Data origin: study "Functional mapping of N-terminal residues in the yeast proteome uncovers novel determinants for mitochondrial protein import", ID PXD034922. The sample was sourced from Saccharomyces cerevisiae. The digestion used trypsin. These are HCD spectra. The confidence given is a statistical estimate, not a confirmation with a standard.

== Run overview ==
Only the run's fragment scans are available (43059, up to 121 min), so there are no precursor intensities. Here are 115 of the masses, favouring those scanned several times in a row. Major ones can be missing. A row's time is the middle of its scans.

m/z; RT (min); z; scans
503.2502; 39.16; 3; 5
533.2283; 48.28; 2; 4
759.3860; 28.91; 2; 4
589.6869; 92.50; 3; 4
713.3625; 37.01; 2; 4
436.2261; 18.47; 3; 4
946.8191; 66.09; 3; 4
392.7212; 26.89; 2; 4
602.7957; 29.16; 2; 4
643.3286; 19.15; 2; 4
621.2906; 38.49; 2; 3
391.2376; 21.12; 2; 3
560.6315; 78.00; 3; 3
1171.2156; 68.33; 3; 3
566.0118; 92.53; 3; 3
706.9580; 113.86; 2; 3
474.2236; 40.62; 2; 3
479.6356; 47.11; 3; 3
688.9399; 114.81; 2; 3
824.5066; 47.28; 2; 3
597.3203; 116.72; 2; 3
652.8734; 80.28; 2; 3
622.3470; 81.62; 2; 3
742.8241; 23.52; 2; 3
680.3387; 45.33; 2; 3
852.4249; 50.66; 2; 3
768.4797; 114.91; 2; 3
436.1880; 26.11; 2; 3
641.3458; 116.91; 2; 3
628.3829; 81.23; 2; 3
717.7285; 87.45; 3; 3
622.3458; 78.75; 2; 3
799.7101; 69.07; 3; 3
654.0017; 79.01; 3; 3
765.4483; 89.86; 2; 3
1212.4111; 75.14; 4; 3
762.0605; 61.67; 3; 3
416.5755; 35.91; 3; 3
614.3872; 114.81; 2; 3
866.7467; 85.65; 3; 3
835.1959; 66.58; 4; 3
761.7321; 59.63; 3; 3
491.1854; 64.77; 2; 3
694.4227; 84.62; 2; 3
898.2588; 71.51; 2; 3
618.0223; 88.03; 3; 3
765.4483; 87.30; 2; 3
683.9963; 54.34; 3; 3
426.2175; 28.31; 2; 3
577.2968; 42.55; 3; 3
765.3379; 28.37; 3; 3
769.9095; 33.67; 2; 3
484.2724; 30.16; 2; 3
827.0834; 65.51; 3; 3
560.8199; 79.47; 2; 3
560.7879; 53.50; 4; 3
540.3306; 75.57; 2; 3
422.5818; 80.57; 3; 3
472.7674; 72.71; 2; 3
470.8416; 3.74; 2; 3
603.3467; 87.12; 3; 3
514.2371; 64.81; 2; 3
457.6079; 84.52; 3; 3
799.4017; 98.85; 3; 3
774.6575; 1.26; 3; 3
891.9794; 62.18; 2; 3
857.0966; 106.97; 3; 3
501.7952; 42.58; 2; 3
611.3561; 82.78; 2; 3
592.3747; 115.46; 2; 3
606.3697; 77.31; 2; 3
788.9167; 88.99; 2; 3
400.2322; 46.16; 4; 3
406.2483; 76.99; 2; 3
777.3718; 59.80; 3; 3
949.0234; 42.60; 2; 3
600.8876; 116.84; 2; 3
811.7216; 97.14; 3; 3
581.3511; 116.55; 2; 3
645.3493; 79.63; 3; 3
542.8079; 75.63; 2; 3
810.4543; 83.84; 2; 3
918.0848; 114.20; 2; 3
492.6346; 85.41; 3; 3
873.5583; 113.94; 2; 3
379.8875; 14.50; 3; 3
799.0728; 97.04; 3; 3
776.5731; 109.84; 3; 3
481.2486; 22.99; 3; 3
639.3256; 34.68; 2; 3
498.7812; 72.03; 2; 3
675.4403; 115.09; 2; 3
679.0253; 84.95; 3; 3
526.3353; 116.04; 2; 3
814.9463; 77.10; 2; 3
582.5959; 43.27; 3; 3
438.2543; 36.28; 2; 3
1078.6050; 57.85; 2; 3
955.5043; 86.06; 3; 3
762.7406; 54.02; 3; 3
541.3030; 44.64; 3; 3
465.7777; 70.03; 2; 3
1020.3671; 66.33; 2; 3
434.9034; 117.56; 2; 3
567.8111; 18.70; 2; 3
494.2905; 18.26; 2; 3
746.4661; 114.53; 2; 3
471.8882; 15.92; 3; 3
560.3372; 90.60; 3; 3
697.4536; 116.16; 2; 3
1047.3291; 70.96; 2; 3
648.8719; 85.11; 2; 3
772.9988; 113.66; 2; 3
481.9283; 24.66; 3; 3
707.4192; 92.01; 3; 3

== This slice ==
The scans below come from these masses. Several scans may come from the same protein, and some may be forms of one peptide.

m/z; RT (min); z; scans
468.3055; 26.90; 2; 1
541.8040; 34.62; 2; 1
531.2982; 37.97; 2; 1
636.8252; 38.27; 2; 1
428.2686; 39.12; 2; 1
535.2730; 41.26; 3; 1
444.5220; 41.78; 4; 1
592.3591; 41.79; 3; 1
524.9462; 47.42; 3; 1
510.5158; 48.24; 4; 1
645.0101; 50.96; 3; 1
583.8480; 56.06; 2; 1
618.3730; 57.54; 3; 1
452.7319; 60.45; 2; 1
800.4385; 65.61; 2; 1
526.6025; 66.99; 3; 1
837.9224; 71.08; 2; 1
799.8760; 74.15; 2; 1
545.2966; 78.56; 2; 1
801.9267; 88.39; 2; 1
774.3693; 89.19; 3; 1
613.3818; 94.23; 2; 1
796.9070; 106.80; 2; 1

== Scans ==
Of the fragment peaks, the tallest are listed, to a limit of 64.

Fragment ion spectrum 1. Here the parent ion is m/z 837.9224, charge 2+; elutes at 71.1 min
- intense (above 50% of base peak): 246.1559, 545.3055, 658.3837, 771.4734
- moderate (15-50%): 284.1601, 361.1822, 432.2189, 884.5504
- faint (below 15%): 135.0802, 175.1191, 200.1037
Annotation:
175.1191  y(1)
246.1559  y(2)
432.2189  y(4)
545.3055  y(5)
658.3837  y(6)
Call: NTEGASLSEQLLDAAR, 85%; or another sequence or form, 15%

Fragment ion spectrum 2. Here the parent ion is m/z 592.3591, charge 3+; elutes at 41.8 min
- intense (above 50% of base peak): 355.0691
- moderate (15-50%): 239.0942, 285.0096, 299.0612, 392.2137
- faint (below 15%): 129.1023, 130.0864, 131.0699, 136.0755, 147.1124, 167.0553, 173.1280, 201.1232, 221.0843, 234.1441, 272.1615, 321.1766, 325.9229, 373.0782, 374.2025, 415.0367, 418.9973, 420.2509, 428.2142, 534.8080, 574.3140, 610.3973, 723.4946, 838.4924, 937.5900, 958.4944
Annotation:
129.1023  y(1)-18
130.0864  y(1)-17
147.1124  y(1)
610.3973  b(5)
723.4946  b(6)
838.4924  y(7)
937.5900  b(8)
Call: LRLNLIVDPNQRPVK, 90%

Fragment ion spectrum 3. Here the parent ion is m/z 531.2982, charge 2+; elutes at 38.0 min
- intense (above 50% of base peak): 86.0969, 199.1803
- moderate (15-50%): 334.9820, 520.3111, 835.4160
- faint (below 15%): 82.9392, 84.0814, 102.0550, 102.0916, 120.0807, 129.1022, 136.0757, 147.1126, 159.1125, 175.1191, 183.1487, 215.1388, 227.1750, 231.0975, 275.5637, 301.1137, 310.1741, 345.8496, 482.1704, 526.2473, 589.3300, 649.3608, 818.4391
Annotation:
84.0814  immonium K-17
86.0969  immonium L/I
102.0550  immonium E
129.1022  y(1)-18
136.0757  immonium Y
147.1126  y(1)
199.1803  a(2)
227.1750  b(2)
310.1741  y(2)
520.3111  y(4)
649.3608  y(5)
835.4160  y(7)
Call: LIADEPIYK, 99%

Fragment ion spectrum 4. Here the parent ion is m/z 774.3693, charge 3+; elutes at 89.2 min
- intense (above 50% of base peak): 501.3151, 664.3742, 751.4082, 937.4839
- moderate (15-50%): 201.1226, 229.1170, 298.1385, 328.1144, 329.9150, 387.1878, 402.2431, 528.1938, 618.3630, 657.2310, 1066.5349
Annotation:
201.1226  a(2)
229.1170  b(2)
298.1385  b(3)-18
328.1144  int. PDD
387.1878  b(4)
402.2431  y(3)
501.3151  y(4)
528.1938  int. PDDAE
657.2310  int. PDDAEE
664.3742  y(5)
751.4082  y(6)
937.4839  y(7)
1066.5349  y(8)
Call: DLSALDLPDDAEEWSYVLNR, 90%

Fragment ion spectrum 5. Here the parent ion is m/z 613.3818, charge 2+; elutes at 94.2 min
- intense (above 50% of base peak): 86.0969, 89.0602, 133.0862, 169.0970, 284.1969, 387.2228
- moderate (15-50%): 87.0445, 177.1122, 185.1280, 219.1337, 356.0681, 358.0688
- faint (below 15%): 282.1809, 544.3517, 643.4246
Annotation:
86.0969  immonium L/I
169.0970  int. PA
185.1280  b(2)
219.1337  y(2)
282.1809  int. PAL
284.1969  b(3)
387.2228  y(4)
544.3517  b(5)
643.4246  b(6)
Call: ALVLFVPVPALS, 99%

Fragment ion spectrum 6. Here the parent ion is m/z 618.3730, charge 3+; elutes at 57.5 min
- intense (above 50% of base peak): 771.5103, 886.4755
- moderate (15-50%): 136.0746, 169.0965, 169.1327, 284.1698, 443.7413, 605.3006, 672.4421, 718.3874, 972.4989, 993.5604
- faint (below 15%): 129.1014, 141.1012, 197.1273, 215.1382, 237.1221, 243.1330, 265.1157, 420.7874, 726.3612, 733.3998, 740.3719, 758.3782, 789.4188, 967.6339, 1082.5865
Annotation:
129.1014  y(1)-18
136.0746  immonium Y
141.1012  int. PA-28
169.0965  int. PA
169.1327  int. VP-28
197.1273  int. VP
284.1698  y(2)
443.7413  y(8)(2+)
605.3006  y(5)
672.4421  b(6)
718.3874  y(6)
771.5103  b(7)
789.4188  y(7)
886.4755  y(8)
967.6339  b(9)
1082.5865  y(10)
Call: KALVLFVPVPALSAYHK, 90%

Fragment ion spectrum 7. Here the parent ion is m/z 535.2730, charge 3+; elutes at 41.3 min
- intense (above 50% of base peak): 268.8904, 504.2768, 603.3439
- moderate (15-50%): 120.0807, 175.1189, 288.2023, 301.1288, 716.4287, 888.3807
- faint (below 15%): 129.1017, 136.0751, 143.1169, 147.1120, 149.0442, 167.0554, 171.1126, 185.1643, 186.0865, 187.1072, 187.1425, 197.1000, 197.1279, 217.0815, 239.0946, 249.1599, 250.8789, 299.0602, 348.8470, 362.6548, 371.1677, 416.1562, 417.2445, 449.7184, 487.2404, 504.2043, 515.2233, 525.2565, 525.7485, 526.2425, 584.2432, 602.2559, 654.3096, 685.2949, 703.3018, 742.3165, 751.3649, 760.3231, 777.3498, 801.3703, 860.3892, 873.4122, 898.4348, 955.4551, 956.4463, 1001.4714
Annotation:
136.0751  immonium Y
175.1189  y(1)
186.0865  int. GQ
187.1072  int. VS
217.0815  int. SE
288.2023  y(2)
301.1288  b(2)
416.1562  b(3)
417.2445  y(3)
504.2768  y(4)
515.2233  b(4)
584.2432  b(5)-18
602.2559  b(5)
603.3439  y(5)
685.2949  b(6)-18
703.3018  b(6)
716.4287  y(6)
742.3165  b(7)-18
760.3231  b(7)
860.3892  a(8)
888.3807  b(8)
1001.4714  b(9)
Call: YHDVSTGQLVSELR, 99%

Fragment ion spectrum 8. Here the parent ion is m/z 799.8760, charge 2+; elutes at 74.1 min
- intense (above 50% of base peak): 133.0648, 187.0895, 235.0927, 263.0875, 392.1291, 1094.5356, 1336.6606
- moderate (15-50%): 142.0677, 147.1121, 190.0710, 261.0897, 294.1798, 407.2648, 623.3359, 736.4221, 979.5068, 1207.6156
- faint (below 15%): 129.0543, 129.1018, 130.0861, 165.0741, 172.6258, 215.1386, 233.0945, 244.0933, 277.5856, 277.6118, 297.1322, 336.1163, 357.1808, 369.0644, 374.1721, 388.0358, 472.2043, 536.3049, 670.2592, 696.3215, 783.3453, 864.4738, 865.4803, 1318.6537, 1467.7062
Annotation:
129.1018  y(1)-18
130.0861  y(1)-17
147.1121  y(1)
233.0945  int. ME-28
235.0927  a(2)
244.0933  int. DQ
261.0897  int. ME
263.0875  b(2)
294.1798  y(2)
374.1721  int. MEL
392.1291  b(3)
407.2648  y(3)
472.2043  int. LDDQ
536.3049  y(4)
623.3359  y(5)
736.4221  y(6)
864.4738  y(7)
979.5068  y(8)
1094.5356  y(9)
1207.6156  y(10)
1318.6537  y(11)-18
1336.6606  y(11)
1467.7062  y(12)
Call: MMELDDQLSEIFK, 99%

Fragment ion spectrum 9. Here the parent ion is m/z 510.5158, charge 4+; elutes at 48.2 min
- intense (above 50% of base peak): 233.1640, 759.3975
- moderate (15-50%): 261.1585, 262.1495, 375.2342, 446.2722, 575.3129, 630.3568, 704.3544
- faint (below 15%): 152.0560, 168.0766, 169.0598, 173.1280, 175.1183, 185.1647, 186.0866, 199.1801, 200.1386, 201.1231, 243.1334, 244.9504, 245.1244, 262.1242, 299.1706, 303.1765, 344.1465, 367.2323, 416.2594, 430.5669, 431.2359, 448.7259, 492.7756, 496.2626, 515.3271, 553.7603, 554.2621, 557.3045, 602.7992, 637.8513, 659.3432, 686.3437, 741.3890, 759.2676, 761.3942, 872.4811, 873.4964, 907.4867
Annotation:
168.0766  b(2)-18
169.0598  b(2)-17
175.1183  y(1)
186.0866  b(2)
245.1244  y(2)-17
262.1495  y(2)
299.1706  b(3)
375.2342  y(3)
446.2722  y(4)
553.7603  b(10)-17(2+)
554.2621  b(10)-17(2+) 13C
557.3045  y(5)-18
575.3129  y(5)
602.7992  b(11)-18(2+)
659.3432  b(12)-18(2+)
686.3437  y(6)-18
704.3544  y(6)
Call: QGLISEDHKDVIEEALSR, 90%
Likely co-fragmented peptide: FIEDVLRQ, charge 2, m/z 510.28; its peaks: b(2) 261.1585, y(2) 303.1765, y(3) 416.2594, y(4) 515.3271, y(5) 630.3568, y(6) 759.3975, y(7) 872.4811

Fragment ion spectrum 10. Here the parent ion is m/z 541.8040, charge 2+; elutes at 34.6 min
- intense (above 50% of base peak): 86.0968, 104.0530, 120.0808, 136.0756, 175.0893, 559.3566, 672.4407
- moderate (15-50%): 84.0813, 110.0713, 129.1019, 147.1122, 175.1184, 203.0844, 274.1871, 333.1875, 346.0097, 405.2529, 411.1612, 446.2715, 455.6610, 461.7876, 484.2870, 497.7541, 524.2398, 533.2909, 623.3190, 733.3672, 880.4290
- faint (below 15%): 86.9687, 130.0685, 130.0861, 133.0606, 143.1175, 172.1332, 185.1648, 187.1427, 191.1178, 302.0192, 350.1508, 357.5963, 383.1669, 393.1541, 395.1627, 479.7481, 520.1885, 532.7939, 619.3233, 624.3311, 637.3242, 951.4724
Annotation:
86.0968  immonium L/I
110.0713  immonium H
175.1184  y(1)
333.1875  y(3)
383.1669  a(4)
393.1541  b(4)-18
405.2529  y(7)(2+)
411.1612  b(4)
446.2715  y(4)
484.2870  y(9)(2+)
524.2398  b(5)
532.7939  precursor-18(2+)
533.2909  precursor-17(2+)
559.3566  y(5)
619.3233  b(6)-18
637.3242  b(6)
672.4407  y(6)
Call: N[+0.9840]GTHLLITGR, 99%

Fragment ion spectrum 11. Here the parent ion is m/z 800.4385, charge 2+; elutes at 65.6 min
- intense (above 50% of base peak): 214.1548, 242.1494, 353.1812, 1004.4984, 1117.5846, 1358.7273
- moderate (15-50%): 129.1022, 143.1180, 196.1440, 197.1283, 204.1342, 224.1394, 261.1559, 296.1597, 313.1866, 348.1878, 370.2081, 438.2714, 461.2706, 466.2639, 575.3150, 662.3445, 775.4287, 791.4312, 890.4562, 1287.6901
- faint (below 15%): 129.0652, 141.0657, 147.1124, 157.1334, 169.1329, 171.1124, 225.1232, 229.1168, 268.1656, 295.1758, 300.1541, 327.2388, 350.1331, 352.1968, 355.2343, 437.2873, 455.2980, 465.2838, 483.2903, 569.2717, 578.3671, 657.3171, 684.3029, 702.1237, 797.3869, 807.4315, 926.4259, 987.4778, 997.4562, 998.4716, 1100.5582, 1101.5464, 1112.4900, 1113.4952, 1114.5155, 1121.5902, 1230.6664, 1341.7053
Annotation:
129.0652  int. AG
129.1022  y(1)-18
143.1180  int. GI-28
147.1124  y(1)
171.1124  int. GI
214.1548  a(2)
224.1394  b(2)-18
225.1232  b(2)-17
229.1168  int. DL
242.1494  b(2)
261.1559  y(2)
295.1758  b(3)-18
296.1597  b(3)-17
313.1866  b(3)
348.1878  y(3)
352.1968  b(4)-18
353.1812  b(4)-17
355.2343  int. LAGI
370.2081  b(4)
455.2980  a(5)
461.2706  y(4)
465.2838  b(5)-18
466.2639  b(5)-17
483.2903  b(5)
575.3150  y(5)
578.3671  b(6)-18
662.3445  y(6)
775.4287  y(7)
791.4312  precursor-18(2+)
807.4315  b(8)-18
890.4562  y(8)
987.4778  y(9)-17
1004.4984  y(9)
1100.5582  y(10)-17
1117.5846  y(10)
1121.5902  b(11)-18
1230.6664  y(11)
1287.6901  y(12)
1341.7053  y(13)-17
1358.7273  y(13)
Call: QLAGILNDLSNLSNK, 99%
Likely co-fragmented peptide: EKNNTPTSVEALDAELDAYMKG, charge 3, m/z 799.38; its peaks: y(2) 204.1342, y(5) 569.2717, y(6) 684.3029, y(7) 797.3869, y(8) 926.4259, y(10) 1112.4900

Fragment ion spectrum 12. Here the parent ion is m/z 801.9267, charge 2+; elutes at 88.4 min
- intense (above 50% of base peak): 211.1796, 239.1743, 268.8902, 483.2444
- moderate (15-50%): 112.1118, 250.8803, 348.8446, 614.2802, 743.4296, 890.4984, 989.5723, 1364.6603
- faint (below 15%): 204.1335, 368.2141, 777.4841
Annotation:
204.1335  y(2)
211.1796  a(2)
239.1743  b(2)
368.2141  b(3)
483.2444  b(4)
614.2802  b(5)
743.4296  y(7)
890.4984  y(8)
989.5723  y(9)
1364.6603  y(12)
Call: [+26.0157]-VLEDMVFPTEIVGK, 90%

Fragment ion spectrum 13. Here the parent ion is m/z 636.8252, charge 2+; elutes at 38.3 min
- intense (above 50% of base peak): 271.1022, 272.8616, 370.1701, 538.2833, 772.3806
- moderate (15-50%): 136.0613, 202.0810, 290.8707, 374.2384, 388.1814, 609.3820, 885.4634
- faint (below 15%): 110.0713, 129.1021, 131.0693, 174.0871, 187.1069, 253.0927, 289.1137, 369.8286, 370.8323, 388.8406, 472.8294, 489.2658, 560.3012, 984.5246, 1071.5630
Annotation:
129.1021  y(1)-18
174.0871  a(2)
187.1069  int. SV
202.0810  b(2)
271.1022  b(3)-18
289.1137  b(3)
370.1701  b(4)-18
374.2384  y(4)
388.1814  b(4)
489.2658  y(5)
560.3012  y(6)
772.3806  y(8)
885.4634  y(9)
984.5246  y(10)
1071.5630  y(11)
Call: NSSVIPDAN[+0.9840]GGLK, 99%

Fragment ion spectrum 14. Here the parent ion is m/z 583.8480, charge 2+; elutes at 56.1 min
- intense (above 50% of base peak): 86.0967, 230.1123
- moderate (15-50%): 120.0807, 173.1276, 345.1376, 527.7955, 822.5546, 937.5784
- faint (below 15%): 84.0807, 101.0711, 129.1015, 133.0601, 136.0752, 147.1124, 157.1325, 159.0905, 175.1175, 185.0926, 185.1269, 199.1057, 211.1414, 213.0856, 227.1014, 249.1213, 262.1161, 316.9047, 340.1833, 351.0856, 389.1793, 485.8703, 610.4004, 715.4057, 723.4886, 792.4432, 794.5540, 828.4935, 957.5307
Relative to scan 2, the neutral mass is about 608.37 Da lighter. Shared peaks include scan 2's b(5), b(6) and b(8). Moved by the same mass: that scan's y(7) to 230.1123 (y(2) here).
Annotation:
86.0967  immonium L/I
133.0601  y(1)
213.0856  y(2)-17
230.1123  y(2)
345.1376  y(3)
610.4004  b(5)
723.4886  b(6)
794.5540  a(7)
822.5546  b(7)
937.5784  b(8)
Call: LRLNLIVDPN, 99%

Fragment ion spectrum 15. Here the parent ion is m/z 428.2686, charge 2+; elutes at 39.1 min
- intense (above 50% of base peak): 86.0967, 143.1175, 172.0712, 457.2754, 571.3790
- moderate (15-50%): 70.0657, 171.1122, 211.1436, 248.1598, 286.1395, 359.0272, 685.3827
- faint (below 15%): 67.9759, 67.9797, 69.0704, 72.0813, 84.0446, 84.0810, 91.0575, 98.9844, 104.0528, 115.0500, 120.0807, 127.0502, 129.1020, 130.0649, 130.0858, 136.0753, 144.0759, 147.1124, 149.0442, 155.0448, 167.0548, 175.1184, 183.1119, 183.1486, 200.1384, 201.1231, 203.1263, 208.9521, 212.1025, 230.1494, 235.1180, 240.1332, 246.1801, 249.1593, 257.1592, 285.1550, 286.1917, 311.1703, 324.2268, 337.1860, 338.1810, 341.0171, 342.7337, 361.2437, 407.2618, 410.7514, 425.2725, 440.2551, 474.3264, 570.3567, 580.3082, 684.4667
Annotation:
70.0657  immonium P
84.0810  immonium K-17
86.0967  immonium L/I
129.1020  y(1)-18
130.0858  y(1)-17
144.0759  a(2)
147.1124  y(1)
155.0448  b(2)-17
172.0712  b(2)
183.1486  int. LP-28
211.1436  int. LP
230.1494  y(2)-18
248.1598  y(2)
257.1592  a(3)
285.1550  b(3)
286.1917  y(5)(2+)
324.2268  int. LPL
342.7337  y(6)(2+)
361.2437  y(3)
425.2725  int. PLLT
474.3264  y(4)
571.3790  y(5)
684.4667  y(6)
Call: GNLPLLTK, 99%

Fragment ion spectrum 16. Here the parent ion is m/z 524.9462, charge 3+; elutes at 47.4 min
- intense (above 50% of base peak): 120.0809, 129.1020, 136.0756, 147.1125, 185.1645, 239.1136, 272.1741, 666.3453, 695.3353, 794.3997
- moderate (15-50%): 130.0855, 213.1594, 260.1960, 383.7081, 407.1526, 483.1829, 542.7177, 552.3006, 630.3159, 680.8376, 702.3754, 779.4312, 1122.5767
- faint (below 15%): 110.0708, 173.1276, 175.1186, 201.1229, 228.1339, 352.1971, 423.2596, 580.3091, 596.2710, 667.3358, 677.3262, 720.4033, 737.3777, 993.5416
Annotation:
110.0708  immonium H
129.1020  y(1)-18
130.0855  y(1)-17
136.0756  immonium Y
147.1125  y(1)
185.1645  a(2)
213.1594  b(2)
228.1339  int. LN
239.1136  int. TH
260.1960  y(2)
352.1971  int. LTH
407.1526  int. NEY
423.2596  y(3)
483.1829  int. THED
552.3006  y(4)
580.3091  b(5)
630.3159  y(10)(2+)
666.3453  y(5)
667.3358  a(6)
677.3262  b(6)-18
680.8376  y(11)(2+)
695.3353  b(6)
737.3777  y(12)(2+)
779.4312  y(6)
794.3997  b(7)
1122.5767  y(9)
Call: VLTHEDVLNEYLK, 99%

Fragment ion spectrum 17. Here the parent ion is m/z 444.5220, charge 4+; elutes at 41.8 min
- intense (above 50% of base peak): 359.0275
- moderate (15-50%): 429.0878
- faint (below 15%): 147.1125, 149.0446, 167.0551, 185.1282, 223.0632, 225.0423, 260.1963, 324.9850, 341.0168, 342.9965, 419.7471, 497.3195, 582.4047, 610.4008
Annotation:
147.1125  y(1)
419.7471  y(7)(2+)
497.3195  b(4)
582.4047  a(5)
610.4008  b(5)
Call: LRLNLIVDPNQRPVK, 90%

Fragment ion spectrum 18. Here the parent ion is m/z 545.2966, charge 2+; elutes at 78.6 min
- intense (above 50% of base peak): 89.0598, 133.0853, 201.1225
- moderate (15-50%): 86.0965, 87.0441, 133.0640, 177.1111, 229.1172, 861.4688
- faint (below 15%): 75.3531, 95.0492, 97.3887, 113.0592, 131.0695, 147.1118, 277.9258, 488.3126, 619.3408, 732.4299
Annotation:
86.0965  immonium L/I
147.1118  y(1)
201.1225  a(2)
229.1172  b(2)
619.3408  y(5)
732.4299  y(6)
861.4688  y(7)
Call: DIELMDLLK, 99%

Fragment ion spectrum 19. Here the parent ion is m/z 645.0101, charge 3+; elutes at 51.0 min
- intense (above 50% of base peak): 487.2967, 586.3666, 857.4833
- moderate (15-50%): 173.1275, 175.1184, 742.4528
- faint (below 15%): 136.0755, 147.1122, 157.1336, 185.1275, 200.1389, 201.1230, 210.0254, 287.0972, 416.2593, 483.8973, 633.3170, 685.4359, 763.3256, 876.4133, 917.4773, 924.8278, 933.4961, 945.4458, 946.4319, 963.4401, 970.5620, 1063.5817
Annotation:
157.1336  int. AL-28
173.1275  int. LS-28
175.1184  y(1)
185.1275  int. AL
201.1230  int. LS
416.2593  y(3)
487.2967  y(4)
586.3666  y(5)
685.4359  y(6)
742.4528  y(7)
763.3256  b(6)
857.4833  y(8)
876.4133  b(7)
963.4401  b(8)
970.5620  y(9)
Call: FKENEDLSLN[+0.9840]GVVALQR, 90%

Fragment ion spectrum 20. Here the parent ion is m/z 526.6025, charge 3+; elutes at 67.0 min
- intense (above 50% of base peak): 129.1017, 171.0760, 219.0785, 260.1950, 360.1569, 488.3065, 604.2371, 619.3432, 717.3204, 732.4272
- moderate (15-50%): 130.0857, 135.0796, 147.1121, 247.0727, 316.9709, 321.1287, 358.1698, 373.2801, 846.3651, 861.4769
Compared with scan 18, the neutral mass is about 488.21 Da heavier. Recurring here: that scan's y(1), y(5), y(6) and y(7). Shifted by that mass: scan 18's b(2) to 717.3204 (b(6) here).
Annotation:
129.1017  y(1)-18
130.0857  y(1)-17
147.1121  y(1)
219.0785  a(2)
247.0727  b(2)
260.1950  y(2)
358.1698  int. NKD
360.1569  int. LMD
373.2801  y(3)
488.3065  y(4)
604.2371  b(5)
619.3432  y(5)
717.3204  b(6)
732.4272  y(6)
846.3651  b(7)
861.4769  y(7)
Call: DMNKDIELMDLLK, 99%

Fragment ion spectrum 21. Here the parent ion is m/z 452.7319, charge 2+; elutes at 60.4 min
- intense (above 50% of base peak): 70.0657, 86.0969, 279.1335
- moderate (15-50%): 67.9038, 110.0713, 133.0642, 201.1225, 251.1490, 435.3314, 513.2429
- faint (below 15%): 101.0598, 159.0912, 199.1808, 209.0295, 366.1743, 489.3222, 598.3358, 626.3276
Annotation:
70.0657  immonium P
86.0969  immonium L/I
110.0713  immonium H
251.1490  b(2)
279.1335  y(2)
366.1743  b(3)
513.2429  b(4)
598.3358  a(5)
626.3276  b(5)
Call: HLDFLPY, 95%

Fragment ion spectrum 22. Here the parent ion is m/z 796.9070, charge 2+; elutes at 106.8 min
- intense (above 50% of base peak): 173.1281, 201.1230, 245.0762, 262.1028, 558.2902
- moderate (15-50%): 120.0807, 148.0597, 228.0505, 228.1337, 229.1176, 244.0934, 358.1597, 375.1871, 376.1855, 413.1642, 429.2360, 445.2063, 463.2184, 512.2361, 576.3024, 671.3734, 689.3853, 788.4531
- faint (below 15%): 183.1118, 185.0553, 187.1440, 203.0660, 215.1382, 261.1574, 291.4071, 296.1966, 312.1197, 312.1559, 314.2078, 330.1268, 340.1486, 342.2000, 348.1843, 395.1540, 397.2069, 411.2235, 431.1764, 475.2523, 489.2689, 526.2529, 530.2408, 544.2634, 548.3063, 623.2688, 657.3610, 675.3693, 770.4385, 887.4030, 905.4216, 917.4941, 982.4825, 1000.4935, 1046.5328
Annotation:
120.0807  immonium F
148.0597  y(1)
173.1281  a(2)
183.1118  b(2)-18
187.1440  int. TL-28
201.1230  b(2)
215.1382  int. TL
228.1337  int. LN
229.1176  int. ID
244.0934  y(2)-18
245.0762  y(2)-17
261.1574  int. FL
262.1028  y(2)
296.1966  b(3)-18
312.1197  int. EEA-18
314.2078  b(3)
330.1268  int. EEA
342.2000  int. LID
358.1597  y(3)-17
375.1871  y(3)
376.1855  int. IDF
411.2235  b(4)-18
429.2360  b(4)
431.1764  int. EEAT
475.2523  int. DFLV
489.2689  int. LIDF
530.2408  y(5)-17
548.3063  a(5)
558.2902  b(5)-18
576.3024  b(5)
671.3734  b(6)-18
689.3853  b(6)
770.4385  b(7)-18
788.4531  b(7)
887.4030  y(8)-17
917.4941  b(8)
1046.5328  b(9)
Call: SLIDFLVEEATLNE, 99%

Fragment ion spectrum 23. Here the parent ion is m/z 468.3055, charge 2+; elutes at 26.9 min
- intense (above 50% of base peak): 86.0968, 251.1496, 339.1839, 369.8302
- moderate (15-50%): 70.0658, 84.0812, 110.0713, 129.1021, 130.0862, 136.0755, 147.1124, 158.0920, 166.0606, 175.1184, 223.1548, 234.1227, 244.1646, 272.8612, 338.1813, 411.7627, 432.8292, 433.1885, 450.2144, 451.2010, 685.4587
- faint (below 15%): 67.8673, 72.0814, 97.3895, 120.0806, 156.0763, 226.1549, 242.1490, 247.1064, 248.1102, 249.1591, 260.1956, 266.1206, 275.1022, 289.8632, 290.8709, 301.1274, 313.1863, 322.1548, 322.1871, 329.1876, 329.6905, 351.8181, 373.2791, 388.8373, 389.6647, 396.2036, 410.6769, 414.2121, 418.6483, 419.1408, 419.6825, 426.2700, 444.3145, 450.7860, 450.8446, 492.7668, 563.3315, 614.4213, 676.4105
Annotation:
72.0814  immonium V
84.0812  immonium K-17
86.0968  immonium L/I
110.0713  immonium H
129.1021  y(1)-18
130.0862  y(1)-17
147.1124  y(1)
223.1548  a(2)
242.1490  int. AAV
251.1496  b(2)
260.1956  y(2)
313.1863  int. AAVA
322.1871  b(3)
373.2791  y(3)
411.7627  y(8)(2+)
444.3145  y(4)
563.3315  b(6)
614.4213  y(6)
676.4105  b(7)
685.4587  y(7)
Call: LHAAVALIK, 99%

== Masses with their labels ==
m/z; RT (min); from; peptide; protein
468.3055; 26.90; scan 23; LHAAVALIK; POL5
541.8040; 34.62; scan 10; N[+0.9840]GTHLLITGR; UTP7
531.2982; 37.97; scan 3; LIADEPIYK; PRP40
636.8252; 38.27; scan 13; NSSVIPDAN[+0.9840]GGLK; POL5
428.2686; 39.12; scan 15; GNLPLLTK; POL5
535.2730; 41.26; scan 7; YHDVSTGQLVSELR; UTP7
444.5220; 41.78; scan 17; LRLNLIVDPNQRPVK; YRA1
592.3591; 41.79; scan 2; LRLNLIVDPNQRPVK; YRA1
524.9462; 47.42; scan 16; VLTHEDVLNEYLK; PRP40
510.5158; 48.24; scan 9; QGLISEDHKDVIEEALSR; UTP7
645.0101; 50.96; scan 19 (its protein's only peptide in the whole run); FKENEDLSLN[+0.9840]GVVALQR; RFA3 (rests on one peptide)
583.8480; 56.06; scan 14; LRLNLIVDPN; YRA1
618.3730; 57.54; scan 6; KALVLFVPVPALSAYHK; RPS7B
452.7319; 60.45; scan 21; HLDFLPY; UTP7
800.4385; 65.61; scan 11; QLAGILNDLSNLSNK; RRP12
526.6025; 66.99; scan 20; DMNKDIELMDLLK; POL5
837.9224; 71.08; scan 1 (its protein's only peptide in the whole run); NTEGASLSEQLLDAAR; YGL242C (rests on one peptide)
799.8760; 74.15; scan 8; MMELDDQLSEIFK; POL5
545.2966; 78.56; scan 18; DIELMDLLK; POL5
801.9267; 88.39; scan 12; [+26.0157]-VLEDMVFPTEIVGK; RPS7B
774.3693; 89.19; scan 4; DLSALDLPDDAEEWSYVLNR; POL5
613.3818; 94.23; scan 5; ALVLFVPVPALS; RPS7B
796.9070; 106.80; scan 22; SLIDFLVEEATLNE; YAP3

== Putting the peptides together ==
- Scans 2, 14 and 17: 2 peptides of RNA annealing protein YRA1 (YRA1, Q12159). These scans cover residues 151-165 of its 226 residues.
- Scans 3 and 16: 2 peptides of Pre-mRNA-processing protein PRP40 (PRP40, P33203). These scans cover residues 230-238 and 319-331 of its 583 residues.
- Scans 4, 8, 13, 15, 18, 20 and 23: 7 peptides of rDNA transcriptional regulator POL5 (POL5, P39985). These scans cover residues 22-50, 251-258, 262-274, 806-818 and 925-937 of its 1022 residues.
- Scans 5, 6 and 12: 3 peptides of Small ribosomal subunit protein eS7B (RPS7B, P48164). These scans cover residues 56-72 and 125-138 of its 190 residues.
- Scans 7, 9, 10 and 21: 4 peptides of U3 small nucleolar RNA-associated protein 7 (UTP7, P40055). These scans cover residues 121-130, 195-201, 216-229 and 535-552 of its 554 residues.